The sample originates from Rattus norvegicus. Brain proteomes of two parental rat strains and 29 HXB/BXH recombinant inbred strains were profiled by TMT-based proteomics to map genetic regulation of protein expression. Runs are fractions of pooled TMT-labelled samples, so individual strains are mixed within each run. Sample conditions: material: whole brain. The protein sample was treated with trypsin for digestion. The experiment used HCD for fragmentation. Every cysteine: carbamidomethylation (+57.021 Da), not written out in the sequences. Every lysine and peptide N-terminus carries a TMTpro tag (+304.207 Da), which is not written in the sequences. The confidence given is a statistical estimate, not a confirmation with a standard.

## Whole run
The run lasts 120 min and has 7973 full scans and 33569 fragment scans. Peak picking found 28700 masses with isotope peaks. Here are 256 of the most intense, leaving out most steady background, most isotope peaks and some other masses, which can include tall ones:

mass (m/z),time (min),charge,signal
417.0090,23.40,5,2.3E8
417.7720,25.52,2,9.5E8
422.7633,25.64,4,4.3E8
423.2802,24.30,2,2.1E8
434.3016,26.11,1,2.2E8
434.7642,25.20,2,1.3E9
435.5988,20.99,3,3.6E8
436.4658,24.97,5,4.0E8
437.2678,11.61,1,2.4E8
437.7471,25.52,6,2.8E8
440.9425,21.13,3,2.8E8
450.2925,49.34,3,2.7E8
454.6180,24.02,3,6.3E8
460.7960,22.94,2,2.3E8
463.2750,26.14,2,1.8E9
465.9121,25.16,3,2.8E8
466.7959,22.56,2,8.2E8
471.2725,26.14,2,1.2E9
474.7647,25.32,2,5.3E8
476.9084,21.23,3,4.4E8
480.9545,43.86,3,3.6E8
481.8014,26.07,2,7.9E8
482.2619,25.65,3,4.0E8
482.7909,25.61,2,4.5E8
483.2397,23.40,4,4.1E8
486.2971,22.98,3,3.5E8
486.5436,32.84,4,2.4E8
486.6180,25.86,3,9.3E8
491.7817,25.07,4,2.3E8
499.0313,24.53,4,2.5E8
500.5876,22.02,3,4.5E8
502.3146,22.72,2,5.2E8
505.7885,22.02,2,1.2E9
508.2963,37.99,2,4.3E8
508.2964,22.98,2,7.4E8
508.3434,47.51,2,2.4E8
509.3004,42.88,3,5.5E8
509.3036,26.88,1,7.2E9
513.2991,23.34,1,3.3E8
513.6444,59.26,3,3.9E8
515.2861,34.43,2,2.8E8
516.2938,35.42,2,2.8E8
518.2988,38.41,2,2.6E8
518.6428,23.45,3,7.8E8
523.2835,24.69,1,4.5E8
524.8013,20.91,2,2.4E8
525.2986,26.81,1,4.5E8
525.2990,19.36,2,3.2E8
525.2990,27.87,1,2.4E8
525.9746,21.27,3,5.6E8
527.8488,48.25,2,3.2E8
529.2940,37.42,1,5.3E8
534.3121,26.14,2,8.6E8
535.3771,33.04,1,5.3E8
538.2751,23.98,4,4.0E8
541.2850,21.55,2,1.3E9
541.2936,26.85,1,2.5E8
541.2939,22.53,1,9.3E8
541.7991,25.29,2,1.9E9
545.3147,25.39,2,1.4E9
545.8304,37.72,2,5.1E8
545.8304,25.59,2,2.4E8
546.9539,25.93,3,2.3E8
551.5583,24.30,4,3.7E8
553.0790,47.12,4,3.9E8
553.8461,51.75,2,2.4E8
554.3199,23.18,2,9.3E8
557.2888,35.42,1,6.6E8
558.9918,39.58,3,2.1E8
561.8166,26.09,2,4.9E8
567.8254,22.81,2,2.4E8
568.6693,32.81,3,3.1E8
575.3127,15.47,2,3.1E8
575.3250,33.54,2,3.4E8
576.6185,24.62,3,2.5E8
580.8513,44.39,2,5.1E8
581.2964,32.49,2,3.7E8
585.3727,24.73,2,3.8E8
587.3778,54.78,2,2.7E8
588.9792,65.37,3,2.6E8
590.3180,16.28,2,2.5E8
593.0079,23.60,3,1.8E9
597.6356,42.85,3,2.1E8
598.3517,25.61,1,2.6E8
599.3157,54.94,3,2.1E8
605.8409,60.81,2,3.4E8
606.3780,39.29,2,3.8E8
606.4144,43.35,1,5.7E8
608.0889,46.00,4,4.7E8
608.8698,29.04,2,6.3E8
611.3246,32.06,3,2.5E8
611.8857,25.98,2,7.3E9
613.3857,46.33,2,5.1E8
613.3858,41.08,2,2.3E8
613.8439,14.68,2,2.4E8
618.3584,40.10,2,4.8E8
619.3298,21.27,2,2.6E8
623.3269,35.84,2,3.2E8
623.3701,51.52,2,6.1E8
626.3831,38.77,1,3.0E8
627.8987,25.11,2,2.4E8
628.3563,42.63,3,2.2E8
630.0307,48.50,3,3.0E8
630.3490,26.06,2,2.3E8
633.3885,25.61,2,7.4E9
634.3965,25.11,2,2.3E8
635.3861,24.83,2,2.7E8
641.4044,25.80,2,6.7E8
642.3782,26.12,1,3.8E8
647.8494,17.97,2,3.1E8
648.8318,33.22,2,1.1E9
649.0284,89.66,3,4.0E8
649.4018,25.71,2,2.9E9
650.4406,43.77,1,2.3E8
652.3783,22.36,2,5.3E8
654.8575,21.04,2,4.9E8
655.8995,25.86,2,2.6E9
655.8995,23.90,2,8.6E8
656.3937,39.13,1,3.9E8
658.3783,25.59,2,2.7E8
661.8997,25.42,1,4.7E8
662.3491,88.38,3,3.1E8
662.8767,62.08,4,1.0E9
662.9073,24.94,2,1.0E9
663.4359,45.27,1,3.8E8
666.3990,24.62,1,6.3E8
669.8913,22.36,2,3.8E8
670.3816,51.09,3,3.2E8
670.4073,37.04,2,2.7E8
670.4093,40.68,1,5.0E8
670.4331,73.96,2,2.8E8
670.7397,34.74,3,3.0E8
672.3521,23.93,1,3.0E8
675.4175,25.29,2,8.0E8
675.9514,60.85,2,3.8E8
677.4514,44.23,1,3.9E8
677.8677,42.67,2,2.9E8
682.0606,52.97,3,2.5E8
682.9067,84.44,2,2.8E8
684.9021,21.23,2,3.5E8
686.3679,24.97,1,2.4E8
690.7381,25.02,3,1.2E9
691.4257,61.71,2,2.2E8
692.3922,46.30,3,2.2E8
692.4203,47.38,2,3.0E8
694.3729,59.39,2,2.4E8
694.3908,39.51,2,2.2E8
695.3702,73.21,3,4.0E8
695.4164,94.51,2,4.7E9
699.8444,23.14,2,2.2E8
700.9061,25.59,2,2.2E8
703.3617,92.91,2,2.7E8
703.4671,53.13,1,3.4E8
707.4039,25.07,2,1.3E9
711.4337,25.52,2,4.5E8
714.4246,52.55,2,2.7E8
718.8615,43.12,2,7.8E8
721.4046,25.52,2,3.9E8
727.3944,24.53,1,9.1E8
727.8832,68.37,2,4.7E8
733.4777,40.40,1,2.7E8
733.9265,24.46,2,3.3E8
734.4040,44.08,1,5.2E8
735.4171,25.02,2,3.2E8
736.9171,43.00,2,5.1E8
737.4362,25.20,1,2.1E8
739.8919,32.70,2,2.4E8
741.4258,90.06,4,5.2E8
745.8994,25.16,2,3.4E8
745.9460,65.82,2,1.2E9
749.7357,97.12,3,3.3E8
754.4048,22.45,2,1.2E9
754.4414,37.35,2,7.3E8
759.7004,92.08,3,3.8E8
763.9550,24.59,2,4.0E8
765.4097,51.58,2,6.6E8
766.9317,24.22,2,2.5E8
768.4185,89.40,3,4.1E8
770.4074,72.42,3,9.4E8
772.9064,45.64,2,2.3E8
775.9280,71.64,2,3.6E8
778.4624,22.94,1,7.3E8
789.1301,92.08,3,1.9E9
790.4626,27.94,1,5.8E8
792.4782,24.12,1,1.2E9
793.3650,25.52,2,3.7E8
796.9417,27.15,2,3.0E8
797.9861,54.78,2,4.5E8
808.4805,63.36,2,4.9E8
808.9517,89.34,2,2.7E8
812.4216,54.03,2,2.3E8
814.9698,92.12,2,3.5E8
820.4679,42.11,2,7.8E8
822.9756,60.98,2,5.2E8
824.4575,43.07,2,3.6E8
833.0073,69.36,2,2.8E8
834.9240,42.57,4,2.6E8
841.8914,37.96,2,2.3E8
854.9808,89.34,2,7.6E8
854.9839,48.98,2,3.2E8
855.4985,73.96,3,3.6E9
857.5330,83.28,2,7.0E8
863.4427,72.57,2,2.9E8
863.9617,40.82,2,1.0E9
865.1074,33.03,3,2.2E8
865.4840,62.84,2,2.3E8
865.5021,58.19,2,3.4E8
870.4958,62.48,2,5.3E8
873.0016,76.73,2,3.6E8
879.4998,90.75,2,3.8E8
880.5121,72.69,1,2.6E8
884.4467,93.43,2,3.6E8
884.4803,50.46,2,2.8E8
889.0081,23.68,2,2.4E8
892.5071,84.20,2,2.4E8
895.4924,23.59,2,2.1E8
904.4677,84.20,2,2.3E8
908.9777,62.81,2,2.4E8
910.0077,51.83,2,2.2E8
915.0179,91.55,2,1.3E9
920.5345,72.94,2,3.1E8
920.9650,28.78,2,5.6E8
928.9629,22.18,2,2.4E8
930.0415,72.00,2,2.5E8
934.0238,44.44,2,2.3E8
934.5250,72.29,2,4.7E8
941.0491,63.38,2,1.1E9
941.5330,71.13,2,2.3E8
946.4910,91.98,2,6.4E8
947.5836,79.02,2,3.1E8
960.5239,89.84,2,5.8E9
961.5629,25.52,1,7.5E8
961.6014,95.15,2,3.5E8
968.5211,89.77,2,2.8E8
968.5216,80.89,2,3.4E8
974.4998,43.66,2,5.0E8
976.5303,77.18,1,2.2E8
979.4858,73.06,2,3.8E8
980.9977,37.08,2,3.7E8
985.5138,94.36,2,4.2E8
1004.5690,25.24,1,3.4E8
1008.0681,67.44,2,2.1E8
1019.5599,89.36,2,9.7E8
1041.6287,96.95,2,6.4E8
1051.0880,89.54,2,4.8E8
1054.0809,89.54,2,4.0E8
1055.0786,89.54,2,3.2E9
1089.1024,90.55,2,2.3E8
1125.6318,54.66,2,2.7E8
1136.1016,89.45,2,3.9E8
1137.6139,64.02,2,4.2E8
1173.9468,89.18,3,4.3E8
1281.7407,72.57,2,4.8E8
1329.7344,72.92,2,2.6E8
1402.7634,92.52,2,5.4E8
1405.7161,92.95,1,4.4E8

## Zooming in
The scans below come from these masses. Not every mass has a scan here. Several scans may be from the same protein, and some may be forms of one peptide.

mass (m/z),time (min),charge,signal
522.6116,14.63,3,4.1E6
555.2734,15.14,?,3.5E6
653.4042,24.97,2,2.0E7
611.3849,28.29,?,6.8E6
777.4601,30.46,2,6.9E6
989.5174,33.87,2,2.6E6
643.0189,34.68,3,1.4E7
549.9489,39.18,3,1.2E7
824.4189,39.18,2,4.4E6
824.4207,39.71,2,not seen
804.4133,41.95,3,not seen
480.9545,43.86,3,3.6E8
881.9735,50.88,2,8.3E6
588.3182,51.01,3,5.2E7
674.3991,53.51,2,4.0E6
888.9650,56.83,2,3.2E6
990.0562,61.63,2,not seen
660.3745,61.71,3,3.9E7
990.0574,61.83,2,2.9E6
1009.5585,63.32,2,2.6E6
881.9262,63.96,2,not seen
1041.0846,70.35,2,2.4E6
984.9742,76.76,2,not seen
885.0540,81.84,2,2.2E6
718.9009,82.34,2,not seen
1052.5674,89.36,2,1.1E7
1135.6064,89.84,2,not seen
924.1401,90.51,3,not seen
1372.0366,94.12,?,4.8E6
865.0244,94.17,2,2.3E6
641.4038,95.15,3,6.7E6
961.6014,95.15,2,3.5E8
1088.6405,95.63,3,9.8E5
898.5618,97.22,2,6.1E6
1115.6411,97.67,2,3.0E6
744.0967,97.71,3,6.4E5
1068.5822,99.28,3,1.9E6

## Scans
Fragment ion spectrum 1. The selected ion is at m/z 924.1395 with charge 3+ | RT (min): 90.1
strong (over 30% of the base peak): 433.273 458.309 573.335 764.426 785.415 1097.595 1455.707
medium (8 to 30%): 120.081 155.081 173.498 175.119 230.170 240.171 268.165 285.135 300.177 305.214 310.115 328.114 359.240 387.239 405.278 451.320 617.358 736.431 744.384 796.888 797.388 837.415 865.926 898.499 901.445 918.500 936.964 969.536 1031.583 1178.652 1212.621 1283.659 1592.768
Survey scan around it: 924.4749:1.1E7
Fragment matches:
ion	m/z
y1	175.119
y3	359.240
y4	458.309
y5	573.335
y7	785.415
y8	898.499
y9	969.536
y11	1097.595
y12	1212.621
y13	1283.659
y15	1455.707
y16	1592.768
y16^2	796.888
b1	433.273
b3	617.358
b4	764.426
b6	918.500
b7	1031.583
b8	1178.652
b11^2	744.384
b13^2	837.415
b14^2	865.926
b15^2	901.445
b16^2	936.964
a1	405.278
a4	736.431
internal-PG	155.081
internal-PGL	268.165
internal-FH	285.135
internal-HGD	310.115
internal-PDD	328.114
Imm-F	120.081
tag ion	305.214
y16^2+i	797.388
Match: QPSFPGLFHGDADGAALPDDVALR (confidence 0.99)
From: Acyl-coenzyme A diphosphatase NUDT19 (Nudt19, Q6AYD9)

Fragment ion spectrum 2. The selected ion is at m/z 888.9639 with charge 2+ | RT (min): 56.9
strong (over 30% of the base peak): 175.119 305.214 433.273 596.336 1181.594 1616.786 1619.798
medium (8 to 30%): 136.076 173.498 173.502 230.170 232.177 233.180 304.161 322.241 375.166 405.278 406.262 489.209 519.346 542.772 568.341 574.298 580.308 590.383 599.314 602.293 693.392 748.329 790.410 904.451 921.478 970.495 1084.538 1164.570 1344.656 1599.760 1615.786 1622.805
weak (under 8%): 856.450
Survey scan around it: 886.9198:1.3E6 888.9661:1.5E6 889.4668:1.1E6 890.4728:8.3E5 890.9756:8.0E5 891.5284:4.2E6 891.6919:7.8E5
Fragment matches:
ion	m/z
y1	175.119
y2	304.161
y4	580.308
y7	921.478
y8^2	542.772
y9	1181.594
y10	1344.656
b1	433.273
b2	596.336
b3	693.392
b4	856.450
b5	970.495
b6	1084.538
y6-NH3	790.410
y7-NH3	904.451
y9-NH3	1164.570
a1	405.278
a2	568.341
internal-PYN	375.166
internal-PYNN	489.209
internal-PYNNL	602.293
Imm-Y	136.076
tag ion	305.214
Match: QYPYNNLYLER (confidence 0.99)
From: NADH dehydrogenase [ubiquinone] 1 beta subcomplex subunit 8, mitochondrial (Ndufb8, B2RYS8)

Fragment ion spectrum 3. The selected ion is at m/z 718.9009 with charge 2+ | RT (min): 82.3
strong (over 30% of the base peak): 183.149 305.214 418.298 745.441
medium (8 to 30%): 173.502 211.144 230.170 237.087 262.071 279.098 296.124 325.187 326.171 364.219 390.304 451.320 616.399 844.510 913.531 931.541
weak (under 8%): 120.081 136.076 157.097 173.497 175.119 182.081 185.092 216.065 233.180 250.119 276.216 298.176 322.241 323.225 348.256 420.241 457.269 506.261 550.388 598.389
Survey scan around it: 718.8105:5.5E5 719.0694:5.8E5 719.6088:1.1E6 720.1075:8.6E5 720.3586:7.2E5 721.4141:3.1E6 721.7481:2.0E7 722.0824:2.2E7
Fragment matches:
ion	m/z
y1	182.081
y2	296.124
y4	506.261
b1	418.298
b3	616.399
b4	745.441
b5	844.510
b6	931.541
y2-NH3	279.098
b3-H2O	598.389
b6-H2O	913.531
a1	390.304
internal-SP-CO	157.097
internal-PI-CO	183.149
internal-SP	185.092
internal-PI	211.144
internal-SPI	298.176
internal-PIN	325.187
Imm-Y	136.076
tag ion	305.214
Match: LPTEVSPINY (confidence 0.99)
From: Aminopeptidase (Npepps, F1M9V7)

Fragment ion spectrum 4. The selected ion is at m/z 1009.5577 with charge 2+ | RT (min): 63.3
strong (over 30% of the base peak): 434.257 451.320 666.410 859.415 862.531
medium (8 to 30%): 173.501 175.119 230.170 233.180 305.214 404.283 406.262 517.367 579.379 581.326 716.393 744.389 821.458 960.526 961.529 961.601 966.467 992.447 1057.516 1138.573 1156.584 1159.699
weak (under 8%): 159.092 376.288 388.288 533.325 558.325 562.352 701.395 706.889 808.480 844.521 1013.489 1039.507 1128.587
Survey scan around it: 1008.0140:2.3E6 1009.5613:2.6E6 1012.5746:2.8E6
Fragment matches:
ion	m/z
y1	451.320
y2	579.379
y3	666.410
y5	862.531
y6	961.601
y8	1159.699
b1	434.257
b2	581.326
b3	744.389
b4	859.415
b6	1057.516
b7	1156.584
y2-NH3	562.352
y5-H2O	844.521
b6-H2O	1039.507
b7-H2O	1138.573
a1	406.262
a3	716.393
a7	1128.587
tag ion	305.214
Match: EFYDPTVPVSQK (confidence 0.99)
From: Claudin-5 (Cldn5, Q9JKD6)

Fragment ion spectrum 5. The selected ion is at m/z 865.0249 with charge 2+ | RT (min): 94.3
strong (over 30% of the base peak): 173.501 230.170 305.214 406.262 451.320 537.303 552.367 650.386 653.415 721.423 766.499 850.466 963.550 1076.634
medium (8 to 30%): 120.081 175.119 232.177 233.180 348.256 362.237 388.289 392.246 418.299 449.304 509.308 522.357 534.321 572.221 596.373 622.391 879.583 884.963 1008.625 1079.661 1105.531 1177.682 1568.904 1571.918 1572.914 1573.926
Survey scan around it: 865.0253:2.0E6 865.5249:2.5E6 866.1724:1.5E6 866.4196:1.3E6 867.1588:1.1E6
Fragment matches:
ion	m/z
y1	451.320
y2	552.367
y3	653.415
y4	766.499
y5	879.583
y6	1008.625
y7	1079.661
b1	406.262
b2	537.303
b3	650.386
b4	721.423
b5	850.466
b6	963.550
b7	1076.634
b8	1177.682
a2	509.308
a3	622.391
tag ion	305.214
Match: TMLAEILTTK (confidence 0.99)
From: Sorting nexin 25 (Snx25, A0A8I5ZS17)

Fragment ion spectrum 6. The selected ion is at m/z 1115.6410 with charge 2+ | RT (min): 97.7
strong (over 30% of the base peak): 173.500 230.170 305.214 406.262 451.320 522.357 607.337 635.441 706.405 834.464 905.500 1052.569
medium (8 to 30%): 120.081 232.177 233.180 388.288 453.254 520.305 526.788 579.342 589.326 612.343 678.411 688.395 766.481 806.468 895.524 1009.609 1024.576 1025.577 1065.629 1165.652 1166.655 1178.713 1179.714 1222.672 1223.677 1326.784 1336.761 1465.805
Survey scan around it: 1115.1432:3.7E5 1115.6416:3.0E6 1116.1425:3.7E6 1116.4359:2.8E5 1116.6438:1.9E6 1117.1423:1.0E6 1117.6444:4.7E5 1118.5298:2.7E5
Fragment matches:
ion	m/z
y1	451.320
y2	522.357
y3	635.441
y4	766.481
y5	895.524
y7	1065.629
y8	1178.713
b1	406.262
b2	520.305
b3	607.337
b4	706.405
b5	834.464
b6	905.500
b7	1052.569
b8	1165.652
b9	1222.672
b3-H2O	589.326
b4-H2O	688.395
a3	579.342
a4	678.411
a5	806.468
a7	1024.576
Imm-F	120.081
tag ion	305.214
a7+i	1025.577
b8+i	1166.655
y8+i	1179.714
b9+i	1223.677
Match: TNSVQAFLGLEMLAK (confidence 0.99)
From: Synaptojanin-1 (Synj1, Q62910)

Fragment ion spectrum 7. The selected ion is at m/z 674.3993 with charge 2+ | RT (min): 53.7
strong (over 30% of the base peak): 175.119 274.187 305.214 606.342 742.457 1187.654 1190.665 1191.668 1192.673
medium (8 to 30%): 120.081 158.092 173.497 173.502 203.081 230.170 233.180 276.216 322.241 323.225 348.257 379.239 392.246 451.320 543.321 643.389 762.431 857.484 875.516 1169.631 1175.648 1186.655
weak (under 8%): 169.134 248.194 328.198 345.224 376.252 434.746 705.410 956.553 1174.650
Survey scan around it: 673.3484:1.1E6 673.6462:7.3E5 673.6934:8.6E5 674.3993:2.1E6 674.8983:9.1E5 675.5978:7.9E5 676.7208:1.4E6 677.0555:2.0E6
Fragment matches:
ion	m/z
y1	175.119
y3	345.224
y6	643.389
y7	742.457
y8	857.484
y9	956.553
b1	392.246
b3	606.342
b4	705.410
b5	762.431
b6	875.516
y1-NH3	158.092
y3-NH3	328.198
tag ion	305.214
Match: SVDVGLQGLR (confidence 0.99)
From: SEC14 domain and spectrin repeat-containing protein 1 (Sestd1, B5DFL9)

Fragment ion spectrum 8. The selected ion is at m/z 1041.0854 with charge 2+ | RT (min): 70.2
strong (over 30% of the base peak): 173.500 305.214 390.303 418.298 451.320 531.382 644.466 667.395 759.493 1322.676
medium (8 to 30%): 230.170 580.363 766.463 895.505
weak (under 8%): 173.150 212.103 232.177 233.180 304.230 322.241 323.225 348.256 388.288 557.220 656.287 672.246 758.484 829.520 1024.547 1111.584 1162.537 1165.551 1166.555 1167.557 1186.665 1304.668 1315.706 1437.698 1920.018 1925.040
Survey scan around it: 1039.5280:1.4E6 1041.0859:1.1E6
Fragment matches:
ion	m/z
y1	451.320
y2	580.363
y3	667.395
y4	766.463
y5	895.505
y6	1024.547
y7	1111.584
y9	1322.676
y10	1437.698
b1	418.298
b2	531.382
b3	644.466
b4	759.493
b8	1186.665
b9	1315.706
y9-H2O	1304.668
a1	390.303
internal-PN	212.103
internal-PNSEE	557.220
internal-PNSEEV	656.287
tag ion	305.214
Match: ILLDPNSEEVSEK (confidence 0.99)
From: RCG47910, isoform CRA_a (rCG_47910, A6I0S5)

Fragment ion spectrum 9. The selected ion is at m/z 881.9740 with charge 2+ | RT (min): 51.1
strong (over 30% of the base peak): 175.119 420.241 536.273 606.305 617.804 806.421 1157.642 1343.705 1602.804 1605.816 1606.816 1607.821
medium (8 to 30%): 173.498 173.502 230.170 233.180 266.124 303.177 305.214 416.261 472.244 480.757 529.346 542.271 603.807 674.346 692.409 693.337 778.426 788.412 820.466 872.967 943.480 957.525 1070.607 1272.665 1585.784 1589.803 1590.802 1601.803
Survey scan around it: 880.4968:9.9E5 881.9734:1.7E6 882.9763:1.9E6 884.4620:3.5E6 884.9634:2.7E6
Fragment matches:
ion	m/z
y1	175.119
y2	303.177
y3	416.261
y4	529.346
y5	692.409
y6	820.466
y7	957.525
y8	1070.607
y9	1157.642
y10	1272.665
y11	1343.705
b1	420.241
b3	606.305
b4	693.337
b5	806.421
b6	943.480
b6^2	472.244
b7^2	536.273
b8^2	617.804
b9^2	674.346
b5-H2O	788.412
a5	778.426
parent-H2O^2	872.967
internal-HQ	266.124
internal-IHQY	542.271
tag ion	305.214
Match: DADSIHQYLLQR (confidence 0.99)
From: Aminopeptidase (Npepps, F1M9V7)

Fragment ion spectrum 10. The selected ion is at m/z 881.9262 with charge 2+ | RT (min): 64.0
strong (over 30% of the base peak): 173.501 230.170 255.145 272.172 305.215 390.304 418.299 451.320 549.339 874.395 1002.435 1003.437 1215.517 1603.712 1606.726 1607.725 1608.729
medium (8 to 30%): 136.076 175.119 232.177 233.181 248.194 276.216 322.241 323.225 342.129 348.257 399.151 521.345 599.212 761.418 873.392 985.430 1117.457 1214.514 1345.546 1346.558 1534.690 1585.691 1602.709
Fragment matches:
ion	m/z
y1	175.119
y2	272.172
y7	873.392
y8	1002.435
y9	1117.457
y10	1214.514
y11	1345.546
b1	418.299
b2	549.339
b4	761.418
y2-NH3	255.145
a1	390.304
a2	521.345
internal-PDE	342.129
internal-PDEG	399.151
Imm-Y	136.076
tag ion	305.215
Match: LMPDEGSMYYPR (confidence 0.99)
From: Ganglioside-induced differentiation-associated protein 1 (Gdap1, D4A5X7)

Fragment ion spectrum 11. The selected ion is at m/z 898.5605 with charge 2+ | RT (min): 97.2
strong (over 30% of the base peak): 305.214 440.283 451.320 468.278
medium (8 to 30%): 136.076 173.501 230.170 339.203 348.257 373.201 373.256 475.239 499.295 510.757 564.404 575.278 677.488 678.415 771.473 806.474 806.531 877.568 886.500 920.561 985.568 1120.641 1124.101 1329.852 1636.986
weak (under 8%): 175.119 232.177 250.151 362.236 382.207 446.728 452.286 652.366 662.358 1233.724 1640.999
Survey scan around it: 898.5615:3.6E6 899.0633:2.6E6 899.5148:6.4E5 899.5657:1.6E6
Fragment matches:
ion	m/z
y1	451.320
y2	564.404
y3	677.488
y4	806.531
y5	877.568
b1	468.278
b3	678.415
b4	806.474
a1	440.283
internal-PLQ	339.203
internal-PLQL	452.286
internal-PLQLAE	652.366
Imm-Y	136.076
tag ion	305.214
Match: YPLQLAELLK (confidence 0.99)
From: Rho guanine nucleotide exchange factor 9 (Arhgef9, Q9QX73)

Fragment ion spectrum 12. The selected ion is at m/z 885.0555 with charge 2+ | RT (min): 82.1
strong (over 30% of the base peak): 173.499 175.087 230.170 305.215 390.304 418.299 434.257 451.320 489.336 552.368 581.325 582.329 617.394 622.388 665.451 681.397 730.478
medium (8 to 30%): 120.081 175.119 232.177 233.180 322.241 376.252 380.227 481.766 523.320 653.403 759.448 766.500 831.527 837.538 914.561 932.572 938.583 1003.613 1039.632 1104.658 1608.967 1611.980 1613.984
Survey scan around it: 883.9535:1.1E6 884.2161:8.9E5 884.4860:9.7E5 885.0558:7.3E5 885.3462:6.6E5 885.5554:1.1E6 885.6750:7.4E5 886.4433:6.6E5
Fragment matches:
ion	m/z
y1	451.320
y2	552.368
y3	665.451
y4	766.500
y5	837.538
y6	938.583
y7	1039.632
b1	418.299
b2	489.336
b3	617.394
b4	730.478
b5	831.527
b6	932.572
b7	1003.613
b8	1104.658
b6-H2O	914.561
a1	390.304
tag ion	305.215
Match: LAQLTTATLTK (confidence 0.99)
From: Vacuolar protein sorting 13 homolog A (Vps13a, A0A8I5ZVN0)

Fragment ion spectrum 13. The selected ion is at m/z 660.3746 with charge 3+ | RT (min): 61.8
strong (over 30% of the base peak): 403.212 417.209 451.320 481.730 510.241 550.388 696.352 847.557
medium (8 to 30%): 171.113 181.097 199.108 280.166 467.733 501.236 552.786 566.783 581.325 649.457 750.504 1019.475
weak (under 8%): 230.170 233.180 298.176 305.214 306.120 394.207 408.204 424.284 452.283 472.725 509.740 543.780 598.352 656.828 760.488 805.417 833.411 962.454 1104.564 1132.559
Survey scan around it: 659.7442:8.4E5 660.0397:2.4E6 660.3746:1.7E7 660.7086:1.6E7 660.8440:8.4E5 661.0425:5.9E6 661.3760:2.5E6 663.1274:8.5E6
Fragment matches:
ion	m/z
y1	451.320
y2	550.388
y3	649.457
y4	750.504
y5	847.557
y5^2	424.284
b1	452.283
b2	581.325
b3	696.352
b4	833.411
b4^2	417.209
b5	962.454
b5^2	481.730
b6	1019.475
b6^2	510.241
b7	1132.559
b7^2	566.783
b4-H2O^2	408.204
b5-H2O^2	472.725
b6-H2O^2	501.236
b9-H2O^2	656.828
a4	805.417
a7	1104.564
internal-GL	171.113
internal-PT-H2O	181.097
internal-PT	199.108
internal-PTV-H2O	280.166
internal-PTV	298.176
tag ion	305.214
Match: FEDHEGLPTVVK (confidence 0.99)
From: Cysteine--tRNA ligase, cytoplasmic (Cars1, A6HYC6)

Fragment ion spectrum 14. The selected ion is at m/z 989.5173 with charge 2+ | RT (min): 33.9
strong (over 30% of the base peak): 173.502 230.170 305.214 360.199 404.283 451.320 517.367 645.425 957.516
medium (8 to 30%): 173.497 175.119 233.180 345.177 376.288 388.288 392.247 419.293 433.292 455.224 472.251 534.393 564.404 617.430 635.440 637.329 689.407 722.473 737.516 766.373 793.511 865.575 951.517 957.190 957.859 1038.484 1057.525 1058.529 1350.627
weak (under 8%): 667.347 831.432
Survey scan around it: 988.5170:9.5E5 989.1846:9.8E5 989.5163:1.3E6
Fragment matches:
ion	m/z
y1	451.320
y2	564.404
y3	635.440
y4	722.473
y5	793.511
b1	392.247
b3	637.329
b4	766.373
b8	1038.484
y3-H2O	617.430
b12-CH4SO	1350.627
parent-CH4SO^2	957.516
tag ion	305.214
Match: SMNEGSGAM(+15.99)ASALK (confidence 0.99)
From: Mannose-6-phosphate isomerase (Mpi, Q68FX1)

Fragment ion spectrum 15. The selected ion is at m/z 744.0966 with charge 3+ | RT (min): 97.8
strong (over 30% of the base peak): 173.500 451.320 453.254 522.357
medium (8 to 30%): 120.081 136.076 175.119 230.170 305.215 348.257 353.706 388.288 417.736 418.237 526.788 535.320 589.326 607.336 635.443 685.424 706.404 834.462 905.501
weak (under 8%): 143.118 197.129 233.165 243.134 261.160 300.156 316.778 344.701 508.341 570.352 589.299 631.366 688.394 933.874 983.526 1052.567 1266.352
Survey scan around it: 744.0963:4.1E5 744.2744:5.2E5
The same neutral mass as scan 6, in a different charge state and at about the same time. Recurring here: scan 6's b3, b4, b5, b6, b7, y1, y2 and y3.
Fragment matches:
ion	m/z
y1	451.320
y2	522.357
y3	635.443
b3	607.336
b4	706.404
b5	834.462
b6	905.501
b7	1052.567
b3-H2O	589.326
b4-H2O	688.394
internal-GLE	300.156
Imm-F	120.081
tag ion	305.215
Match: TNSVQAFLGLEMLAK (confidence 0.99)
From: Synaptojanin-1 (Synj1, Q62910)

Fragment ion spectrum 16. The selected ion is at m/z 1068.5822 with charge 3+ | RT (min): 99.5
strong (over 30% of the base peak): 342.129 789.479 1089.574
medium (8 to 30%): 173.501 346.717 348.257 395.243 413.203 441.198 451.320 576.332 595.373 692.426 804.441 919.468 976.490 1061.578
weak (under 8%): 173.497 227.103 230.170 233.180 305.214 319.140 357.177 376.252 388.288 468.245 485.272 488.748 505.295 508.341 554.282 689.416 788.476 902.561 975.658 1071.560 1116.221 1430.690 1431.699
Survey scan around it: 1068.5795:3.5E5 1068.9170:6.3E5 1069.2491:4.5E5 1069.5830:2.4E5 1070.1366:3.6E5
Fragment matches:
ion	m/z
y1	451.320
y2	508.341
y3	595.373
y4	692.426
y4^2	346.717
y5	789.479
y5^2	395.243
y6	902.561
b1	376.252
b2	505.295
b3	576.332
b4	689.416
b5	804.441
b6	919.468
b7	976.490
b8	1089.574
b11	1430.690
b8-H2O	1071.560
a1	348.257
a8	1061.578
internal-PE	227.103
internal-FGN	319.140
internal-PED	342.129
internal-PEDV	441.198
internal-PEDVL	554.282
tag ion	305.214
b11+i	1431.699
Match: AEALDDGLPEDVLFGNLDLLPPSGK (confidence 0.99)
From: Cell cycle and apoptosis regulator 2 (Ccar2, F1LM55)

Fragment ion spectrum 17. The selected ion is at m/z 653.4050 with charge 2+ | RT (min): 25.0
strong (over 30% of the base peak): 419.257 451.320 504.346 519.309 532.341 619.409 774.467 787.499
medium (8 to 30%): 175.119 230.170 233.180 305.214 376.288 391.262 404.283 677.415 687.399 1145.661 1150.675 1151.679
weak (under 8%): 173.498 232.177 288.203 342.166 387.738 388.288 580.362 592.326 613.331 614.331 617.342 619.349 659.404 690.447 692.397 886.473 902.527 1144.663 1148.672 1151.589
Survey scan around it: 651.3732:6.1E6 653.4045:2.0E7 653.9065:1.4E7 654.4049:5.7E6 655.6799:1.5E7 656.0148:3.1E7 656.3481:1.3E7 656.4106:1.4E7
Fragment matches:
ion	m/z
y1	451.320
y3	619.409
y4	690.447
y5	787.499
y6	902.527
b1	404.283
b2	519.309
b4	687.399
y2-H2O	504.346
a1	376.288
a4	659.404
tag ion	305.214
Match: VDPAPAK (confidence 0.95)
From: Zinc finger, MYND-type containing 8 (Zmynd8, A0A8I5XZV4)

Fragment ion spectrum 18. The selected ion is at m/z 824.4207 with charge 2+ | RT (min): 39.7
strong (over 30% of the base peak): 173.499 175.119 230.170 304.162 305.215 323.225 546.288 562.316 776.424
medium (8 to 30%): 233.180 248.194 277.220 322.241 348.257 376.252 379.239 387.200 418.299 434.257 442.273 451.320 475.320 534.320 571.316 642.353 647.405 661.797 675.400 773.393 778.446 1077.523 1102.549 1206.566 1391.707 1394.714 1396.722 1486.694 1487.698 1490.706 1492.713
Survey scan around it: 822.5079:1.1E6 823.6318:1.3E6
Fragment matches:
ion	m/z
y1	175.119
y2	304.162
y4	546.288
y9	1077.523
y10	1206.566
b1	442.273
b2	571.316
b3	642.353
b4	773.393
b7	1102.549
tag ion	305.215
Match: HEAMITDLEER (confidence 0.99)
From: Myosin-9 (Myh9, Q62812)

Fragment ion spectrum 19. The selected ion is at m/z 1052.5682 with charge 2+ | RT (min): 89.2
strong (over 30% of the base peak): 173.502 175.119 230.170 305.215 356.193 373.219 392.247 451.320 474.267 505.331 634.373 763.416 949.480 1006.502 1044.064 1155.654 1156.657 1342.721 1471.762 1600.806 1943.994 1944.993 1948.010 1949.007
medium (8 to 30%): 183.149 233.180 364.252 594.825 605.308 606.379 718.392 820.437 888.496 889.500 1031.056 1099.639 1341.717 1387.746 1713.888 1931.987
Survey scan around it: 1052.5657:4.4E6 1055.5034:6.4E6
Fragment matches:
ion	m/z
y1	175.119
y3	373.219
y4	474.267
y5	605.308
y6	718.392
y8	888.496
y11	1155.654
y13	1341.717
b1	392.247
b2	505.331
b3	634.373
b4	763.416
b5	820.437
b6	949.480
b7	1006.502
y3-NH3	356.193
a1	364.252
a3	606.379
parent-NH3^2	1044.064
tag ion	305.215
Match: SLEEGEGPIAVIMTPTR (confidence 0.99)
From: Probable ATP-dependent RNA helicase DDX46 (Ddx46, Q62780)

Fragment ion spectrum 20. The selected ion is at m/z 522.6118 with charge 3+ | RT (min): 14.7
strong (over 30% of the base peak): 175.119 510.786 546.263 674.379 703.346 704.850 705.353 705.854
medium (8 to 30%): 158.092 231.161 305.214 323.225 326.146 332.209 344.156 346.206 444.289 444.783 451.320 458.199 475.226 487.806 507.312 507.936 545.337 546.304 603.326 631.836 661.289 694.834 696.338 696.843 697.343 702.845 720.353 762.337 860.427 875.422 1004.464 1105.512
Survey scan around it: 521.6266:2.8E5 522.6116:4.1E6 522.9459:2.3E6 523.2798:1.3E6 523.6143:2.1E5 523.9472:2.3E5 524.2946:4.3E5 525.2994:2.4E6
Fragment matches:
ion	m/z
y1	175.119
y4	475.226
y5	546.263
y6	661.289
y7	762.337
y8	875.422
y9	1004.464
y10	1105.512
b1^2	231.161
b3^2	346.206
b6^2	510.786
b7^2	546.304
b8^2	603.326
b9^2	631.836
y1-NH3	158.092
y3-NH3	344.156
y4-NH3	458.199
b2-NH3	545.337
b3-NH3	674.379
tag ion	305.214
Match: RTELTDANGER (confidence 0.99)
From: a variant or close relative of Disco-interacting protein 2 homolog A (Dip2a, F1LZ43)

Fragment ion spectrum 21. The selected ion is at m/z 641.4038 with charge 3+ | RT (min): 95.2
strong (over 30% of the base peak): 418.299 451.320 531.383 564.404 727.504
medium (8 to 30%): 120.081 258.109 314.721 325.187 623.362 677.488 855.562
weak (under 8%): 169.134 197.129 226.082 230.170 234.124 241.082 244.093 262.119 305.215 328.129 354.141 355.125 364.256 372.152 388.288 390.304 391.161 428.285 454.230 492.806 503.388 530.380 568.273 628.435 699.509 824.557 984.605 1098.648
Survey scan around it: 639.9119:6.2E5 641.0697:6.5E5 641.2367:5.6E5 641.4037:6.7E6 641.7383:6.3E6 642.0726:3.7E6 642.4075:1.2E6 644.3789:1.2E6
Fragment matches:
ion	m/z
y1	451.320
y2	564.404
y3	677.488
y4	824.557
b1	418.299
b2	531.383
b3	628.435
b4	727.504
b5	855.562
b6	984.605
b7	1098.648
a1	390.304
a2	503.388
a4	699.509
internal-PV-CO	169.134
internal-PV	197.129
internal-EN-H2O	226.082
internal-NF-CO	234.124
internal-EN	244.093
internal-QE	258.109
internal-NF	262.119
internal-PVQ	325.187
internal-QEN-H2O	354.141
internal-QEN	372.152
internal-ENF	391.161
internal-PVQE	454.230
internal-PVQEN	568.273
Imm-F	120.081
tag ion	305.215
Match: LLPVQENFLLK (confidence 0.99)
From: Calbindin (Calb1, P07171) (or a close relative)

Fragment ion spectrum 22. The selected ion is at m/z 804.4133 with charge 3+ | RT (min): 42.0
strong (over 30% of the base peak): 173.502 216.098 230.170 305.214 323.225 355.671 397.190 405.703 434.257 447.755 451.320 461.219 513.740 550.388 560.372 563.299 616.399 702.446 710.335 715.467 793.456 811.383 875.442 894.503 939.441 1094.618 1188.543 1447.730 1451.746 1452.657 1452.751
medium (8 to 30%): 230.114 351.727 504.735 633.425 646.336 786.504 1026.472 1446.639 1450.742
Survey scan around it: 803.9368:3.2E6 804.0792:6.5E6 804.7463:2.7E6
Fragment matches:
ion	m/z
y1	451.320
y2	550.388
b1	434.257
b2	563.299
b3	710.335
b4	811.383
b5	939.441
b6	1026.472
y3-CH4SO	633.425
y4-CH4SO	793.456
y5-CH4SO	894.503
y7-CH4SO	1094.618
b3-CH4SO	646.336
b5-CH4SO	875.442
tag ion	305.214
Match: EEM(+15.99)TQSQVSITCM(+15.99)VK (confidence 0.90)
From: Ig gamma-2A chain C region (Igg-2a, P20760)

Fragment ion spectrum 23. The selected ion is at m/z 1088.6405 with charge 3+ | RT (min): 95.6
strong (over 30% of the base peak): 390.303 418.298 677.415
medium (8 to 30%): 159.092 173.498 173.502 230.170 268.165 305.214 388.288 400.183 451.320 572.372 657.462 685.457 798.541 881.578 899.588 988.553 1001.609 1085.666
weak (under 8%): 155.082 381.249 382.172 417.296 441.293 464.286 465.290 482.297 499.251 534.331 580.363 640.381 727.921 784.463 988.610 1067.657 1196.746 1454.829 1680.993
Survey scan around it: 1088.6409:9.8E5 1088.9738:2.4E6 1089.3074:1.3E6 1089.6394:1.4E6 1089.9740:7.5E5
Fragment matches:
ion	m/z
y1	451.320
y2	580.363
y3	677.415
y5	1196.746
y7	1454.829
y7^2	727.921
y8^2	784.463
y9	1680.993
b1	418.298
b3	572.372
b4	685.457
b5	798.541
b6	899.588
b7	1085.666
b6-H2O	881.578
b7-H2O	1067.657
a1	390.303
a4	657.462
internal-PG	155.082
internal-PGI	268.165
internal-PGIL	381.249
internal-PTSN	400.183
internal-PGILT	482.297
internal-PTSNV	499.251
Imm-W	159.092
tag ion	305.214
Match: LPGILTWPTSNVIIEESKPEK (confidence 0.99)
From: E3 ubiquitin-protein ligase TTC3 (Ttc3, A6KPW4)

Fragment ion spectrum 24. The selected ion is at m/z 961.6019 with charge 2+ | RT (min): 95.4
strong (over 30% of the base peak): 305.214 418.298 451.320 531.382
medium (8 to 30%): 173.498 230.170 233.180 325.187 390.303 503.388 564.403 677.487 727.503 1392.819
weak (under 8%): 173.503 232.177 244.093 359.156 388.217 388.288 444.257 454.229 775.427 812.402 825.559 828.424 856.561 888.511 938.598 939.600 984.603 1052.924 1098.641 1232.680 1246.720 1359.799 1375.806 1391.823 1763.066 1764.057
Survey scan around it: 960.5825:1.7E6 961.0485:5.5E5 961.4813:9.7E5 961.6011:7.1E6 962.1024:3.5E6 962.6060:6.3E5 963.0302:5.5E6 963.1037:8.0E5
The same neutral mass as scan 21, at another charge and at about the same time. Shared peaks include that scan's b1, b2, b4, b6, b7, y1, y2 and y3.
Fragment matches:
ion	m/z
y1	451.320
y2	564.403
y3	677.487
y5	938.598
y9	1391.823
b1	418.298
b2	531.382
b4	727.503
b6	984.603
b7	1098.641
a1	390.303
a2	503.388
internal-EN	244.093
internal-PVQ	325.187
internal-PVQE	454.229
tag ion	305.214
Match: LLPVQENFLLK (confidence 0.99)
From: Calbindin (Calb1, P07171) (or a close relative)

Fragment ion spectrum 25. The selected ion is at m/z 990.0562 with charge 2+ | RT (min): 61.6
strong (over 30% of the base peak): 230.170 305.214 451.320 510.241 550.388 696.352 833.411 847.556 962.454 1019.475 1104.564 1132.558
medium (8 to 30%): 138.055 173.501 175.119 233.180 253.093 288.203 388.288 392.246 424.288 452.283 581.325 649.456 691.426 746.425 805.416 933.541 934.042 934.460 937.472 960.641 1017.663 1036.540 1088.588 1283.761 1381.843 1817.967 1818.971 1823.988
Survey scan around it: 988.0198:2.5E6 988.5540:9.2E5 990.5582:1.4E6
Same neutral mass as scan 13, in a different charge state and at about the same time. Recurring here: scan 13's b5, b6, b6^2, b7, y1, y2, y3 and y5.
Fragment matches:
ion	m/z
y1	451.320
y2	550.388
y3	649.456
y5	847.556
y6	960.641
y7	1017.663
y9	1283.761
b1	452.283
b2	581.325
b3	696.352
b4	833.411
b5	962.454
b6	1019.475
b6^2	510.241
b7	1132.558
a1	424.288
a4	805.416
a5	934.460
a7	1104.564
internal-DH	253.093
tag ion	305.214
Match: FEDHEGLPTVVK (confidence 0.99)
From: Cysteine--tRNA ligase, cytoplasmic (Cars1, A6HYC6)

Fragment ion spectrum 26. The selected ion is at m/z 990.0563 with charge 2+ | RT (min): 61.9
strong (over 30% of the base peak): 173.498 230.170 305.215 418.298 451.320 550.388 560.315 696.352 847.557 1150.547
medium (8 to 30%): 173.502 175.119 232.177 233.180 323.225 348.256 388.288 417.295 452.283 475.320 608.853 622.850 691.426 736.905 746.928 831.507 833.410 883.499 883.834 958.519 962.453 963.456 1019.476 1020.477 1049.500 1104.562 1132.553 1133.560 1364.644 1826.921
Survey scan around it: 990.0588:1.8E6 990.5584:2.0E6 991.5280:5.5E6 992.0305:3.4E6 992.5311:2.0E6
The same precursor as scan 25 and at about the same time. Shared peaks include that scan's b3, b4, b5, b6, b7, y1, y2 and y5.
Fragment matches:
ion	m/z
y1	451.320
y2	550.388
y5	847.557
b1	452.283
b3	696.352
b4	833.410
b5	962.453
b6	1019.476
b7	1132.553
a7	1104.562
tag ion	305.215
b5+i	963.456
b6+i	1020.477
Match: FEDHEGLPTVVK (confidence 0.99)
From: Cysteine--tRNA ligase, cytoplasmic (Cars1, A6HYC6)

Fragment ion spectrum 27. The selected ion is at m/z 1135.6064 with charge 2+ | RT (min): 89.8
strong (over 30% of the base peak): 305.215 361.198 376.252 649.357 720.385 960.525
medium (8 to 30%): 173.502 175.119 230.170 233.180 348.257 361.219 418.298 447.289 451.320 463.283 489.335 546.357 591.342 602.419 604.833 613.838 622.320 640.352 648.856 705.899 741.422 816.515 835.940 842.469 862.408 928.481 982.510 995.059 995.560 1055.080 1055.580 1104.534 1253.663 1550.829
Fragment matches:
ion	m/z
y1	175.119
y2	361.198
y9	982.510
y12	1253.663
y15	1550.829
b1	376.252
b2	463.283
b3	591.342
b4	720.385
a1	348.257
tag ion	305.215
Match: ASQEPSIALSPPAGLADWR (confidence 0.90)
From: Acyl-coenzyme A diphosphatase NUDT19 (Nudt19, Q6AYD9)

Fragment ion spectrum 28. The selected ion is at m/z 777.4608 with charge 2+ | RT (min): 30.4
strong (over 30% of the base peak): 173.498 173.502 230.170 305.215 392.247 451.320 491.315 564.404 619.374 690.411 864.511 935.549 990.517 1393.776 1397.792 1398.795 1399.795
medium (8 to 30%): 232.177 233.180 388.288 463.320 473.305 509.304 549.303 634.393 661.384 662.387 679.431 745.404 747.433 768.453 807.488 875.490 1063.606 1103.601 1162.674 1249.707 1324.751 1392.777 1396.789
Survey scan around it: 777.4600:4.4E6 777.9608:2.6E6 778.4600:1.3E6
Fragment matches:
ion	m/z
y1	451.320
y2	564.404
y3	679.431
y4	807.488
y5	864.511
y6	935.549
y7	1063.606
y8	1162.674
b1	392.247
b2	491.315
b3	619.374
b4	690.411
b5	747.433
b6	875.490
b7	990.517
b8	1103.601
b2-H2O	473.305
a2	463.320
parent-H2O^2	768.453
tag ion	305.215
Match: SVQAGQDLK (confidence 0.99)
From: Translation initiation factor eIF2B subunit alpha (Eif2b1, Q64270)

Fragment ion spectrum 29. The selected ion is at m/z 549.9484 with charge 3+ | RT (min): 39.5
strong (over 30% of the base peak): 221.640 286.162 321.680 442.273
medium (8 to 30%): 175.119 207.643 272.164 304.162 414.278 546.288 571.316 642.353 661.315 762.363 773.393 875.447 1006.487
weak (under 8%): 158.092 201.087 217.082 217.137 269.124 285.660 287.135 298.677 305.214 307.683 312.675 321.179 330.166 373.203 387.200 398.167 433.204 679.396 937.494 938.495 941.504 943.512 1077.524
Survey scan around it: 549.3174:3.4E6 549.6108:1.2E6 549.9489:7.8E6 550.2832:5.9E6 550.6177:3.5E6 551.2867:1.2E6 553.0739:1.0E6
The same neutral mass as scan 18, at another charge and at about the same time. Recurring here: scan 18's b1, b2, b3, b4, y1, y2, y4 and y9.
Fragment matches:
ion	m/z
y1	175.119
y2	304.162
y3	433.204
y4	546.288
y5	661.315
y6	762.363
y7	875.447
y8	1006.487
y9	1077.524
b1	442.273
b1^2	221.640
b2	571.316
b2^2	286.162
b3	642.353
b3^2	321.680
b4	773.393
b4^2	387.200
y1-NH3	158.092
y2-NH3	287.135
b3-H2O^2	312.675
a1	414.278
internal-EA	201.087
internal-TD	217.082
internal-ITD	330.166
tag ion	305.214
Match: HEAMITDLEER (confidence 0.99)
From: Myosin-9 (Myh9, Q62812)

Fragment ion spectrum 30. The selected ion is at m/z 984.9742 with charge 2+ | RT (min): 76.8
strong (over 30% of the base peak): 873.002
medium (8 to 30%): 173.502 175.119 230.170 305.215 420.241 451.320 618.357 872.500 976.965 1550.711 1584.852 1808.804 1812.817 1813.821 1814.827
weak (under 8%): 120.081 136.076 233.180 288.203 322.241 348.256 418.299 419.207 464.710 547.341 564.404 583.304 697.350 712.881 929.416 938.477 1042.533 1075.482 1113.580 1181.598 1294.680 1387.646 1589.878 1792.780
Fragment matches:
ion	m/z
y1	175.119
y2	288.203
y6	618.357
b1	420.241
b2	583.304
b3	697.350
b6	1075.482
Imm-F	120.081
Imm-Y	136.076
tag ion	305.215
Match: DYNCAFFETSAALR (confidence 0.99)
From: GTP-binding protein Rit2 (Rit2, Q5BJQ5)

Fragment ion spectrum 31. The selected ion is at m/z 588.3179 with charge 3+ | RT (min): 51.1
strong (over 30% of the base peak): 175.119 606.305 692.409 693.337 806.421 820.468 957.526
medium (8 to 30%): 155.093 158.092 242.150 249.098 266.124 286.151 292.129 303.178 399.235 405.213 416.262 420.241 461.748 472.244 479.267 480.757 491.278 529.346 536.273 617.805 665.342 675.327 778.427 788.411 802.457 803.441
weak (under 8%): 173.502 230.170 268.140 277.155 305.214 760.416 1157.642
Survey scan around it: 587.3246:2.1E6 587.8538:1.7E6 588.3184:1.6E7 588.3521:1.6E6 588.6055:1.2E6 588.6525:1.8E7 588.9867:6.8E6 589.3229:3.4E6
The same neutral mass as scan 9, in a different charge state and at about the same time. The peaks in common include scan 9's y1, y2, y3, y4, y5, y6, y7 and y9.
Fragment matches:
ion	m/z
y1	175.119
y2	303.178
y3	416.262
y4	529.346
y5	692.409
y6	820.468
y7	957.526
y7^2	479.267
y9	1157.642
b1	420.241
b2	491.278
b3	606.305
b4	693.337
b5	806.421
b6^2	472.244
b7^2	536.273
b8^2	617.805
y1-NH3	158.092
y2-NH3	286.151
y3-NH3	399.235
y6-NH3	803.441
b4-H2O	675.327
b5-H2O	788.411
b9-H2O^2	665.342
a5	778.427
internal-LQ	242.150
internal-HQ	266.124
internal-YL	277.155
internal-QY	292.129
internal-QYL	405.213
tag ion	305.214
Match: DADSIHQYLLQR (confidence 0.99)
From: Aminopeptidase (Npepps, F1M9V7)

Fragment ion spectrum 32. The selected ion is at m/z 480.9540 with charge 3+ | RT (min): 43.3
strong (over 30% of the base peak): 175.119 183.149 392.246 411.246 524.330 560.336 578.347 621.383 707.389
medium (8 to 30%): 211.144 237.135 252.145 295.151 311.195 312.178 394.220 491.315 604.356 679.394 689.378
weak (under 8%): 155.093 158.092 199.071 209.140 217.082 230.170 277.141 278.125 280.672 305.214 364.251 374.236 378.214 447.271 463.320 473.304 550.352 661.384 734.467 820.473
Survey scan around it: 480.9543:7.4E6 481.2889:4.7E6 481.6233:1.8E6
Fragment matches:
ion	m/z
y1	175.119
y2	312.178
y3	411.246
y4	524.330
y5	621.383
y5^2	311.195
y6	734.467
b1	392.246
b2	491.315
b3	578.347
b4	707.389
b5	820.473
y1-NH3	158.092
y2-NH3	295.151
y3-NH3	394.220
y5-NH3	604.356
b2-H2O	473.304
b3-H2O	560.336
b4-H2O	689.378
a1	364.251
a2	463.320
a3	550.352
a4	679.394
internal-LP-CO	183.149
internal-SE-H2O	199.071
internal-VH-CO	209.140
internal-LP	211.144
internal-SE	217.082
internal-VH	237.135
internal-PIVH	447.271
tag ion	305.214
Match: SVSELPIVHR (confidence 0.99)
From: Ig gamma-2A chain C region (Igg-2a, P20760)

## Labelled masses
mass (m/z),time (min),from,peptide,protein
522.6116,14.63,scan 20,RTELTDANGER,a variant or close relative of Dip2a
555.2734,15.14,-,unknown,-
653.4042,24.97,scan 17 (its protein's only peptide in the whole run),VDPAPAK,Zmynd8 (rests on one peptide)
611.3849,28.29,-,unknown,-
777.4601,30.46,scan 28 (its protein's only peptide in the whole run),SVQAGQDLK,Eif2b1 (rests on one peptide)
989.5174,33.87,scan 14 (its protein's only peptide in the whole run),SMNEGSGAM(+15.99)ASALK,Mpi (rests on one peptide)
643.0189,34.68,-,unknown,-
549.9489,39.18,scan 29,HEAMITDLEER,Myh9
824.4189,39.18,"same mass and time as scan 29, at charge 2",HEAMITDLEER,Myh9
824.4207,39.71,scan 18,HEAMITDLEER,Myh9
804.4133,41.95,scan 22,EEM(+15.99)TQSQVSITCM(+15.99)VK,Igg-2a
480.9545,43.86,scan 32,SVSELPIVHR,Igg-2a
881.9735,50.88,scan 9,DADSIHQYLLQR,Npepps
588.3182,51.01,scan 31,DADSIHQYLLQR,Npepps
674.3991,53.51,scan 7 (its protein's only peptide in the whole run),SVDVGLQGLR,Sestd1 (rests on one peptide)
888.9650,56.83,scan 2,QYPYNNLYLER,Ndufb8
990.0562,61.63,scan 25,FEDHEGLPTVVK,Cars1
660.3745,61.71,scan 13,FEDHEGLPTVVK,Cars1
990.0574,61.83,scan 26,FEDHEGLPTVVK,Cars1
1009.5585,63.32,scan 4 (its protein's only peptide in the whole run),EFYDPTVPVSQK,Cldn5 (rests on one peptide)
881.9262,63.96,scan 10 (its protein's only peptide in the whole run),LMPDEGSMYYPR,Gdap1 (rests on one peptide)
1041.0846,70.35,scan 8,ILLDPNSEEVSEK,"RCG47910, isoform CRA_a (A6I0S5)"
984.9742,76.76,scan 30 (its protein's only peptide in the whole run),DYNCAFFETSAALR,Rit2 (rests on one peptide)
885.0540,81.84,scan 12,LAQLTTATLTK,Vps13a
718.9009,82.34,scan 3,LPTEVSPINY,Npepps
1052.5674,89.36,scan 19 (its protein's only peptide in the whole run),SLEEGEGPIAVIMTPTR,Ddx46 (rests on one peptide)
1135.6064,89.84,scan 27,ASQEPSIALSPPAGLADWR,Nudt19
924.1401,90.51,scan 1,QPSFPGLFHGDADGAALPDDVALR,Nudt19
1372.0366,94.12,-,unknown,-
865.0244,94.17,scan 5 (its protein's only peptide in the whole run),TMLAEILTTK,Snx25 (rests on one peptide)
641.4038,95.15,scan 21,LLPVQENFLLK,Calb1 (or a close relative)
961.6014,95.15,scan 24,LLPVQENFLLK,Calb1 (or a close relative)
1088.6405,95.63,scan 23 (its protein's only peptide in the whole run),LPGILTWPTSNVIIEESKPEK,Ttc3 (rests on one peptide)
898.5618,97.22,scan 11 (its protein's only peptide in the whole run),YPLQLAELLK,Arhgef9 (rests on one peptide)
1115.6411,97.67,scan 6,TNSVQAFLGLEMLAK,Synj1
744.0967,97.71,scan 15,TNSVQAFLGLEMLAK,Synj1
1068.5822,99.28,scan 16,AEALDDGLPEDVLFGNLDLLPPSGK,Ccar2

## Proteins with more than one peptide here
- Scans 1 and 27: 2 peptides of Acyl-coenzyme A diphosphatase NUDT19 (Nudt19, Q6AYD9). These scans cover residues 83-106 and 130-148 of its 357 residues.
- Scans 3, 9 and 31: 2 peptides of Aminopeptidase (Npepps, F1M9V7). These scans cover residues 55-64 and 902-913 of its 920 residues.
- Scans 22 and 32: 2 peptides of Ig gamma-2A chain C region (Igg-2a, P20760). These scans cover residues 177-186 and 231-245 of its 322 residues.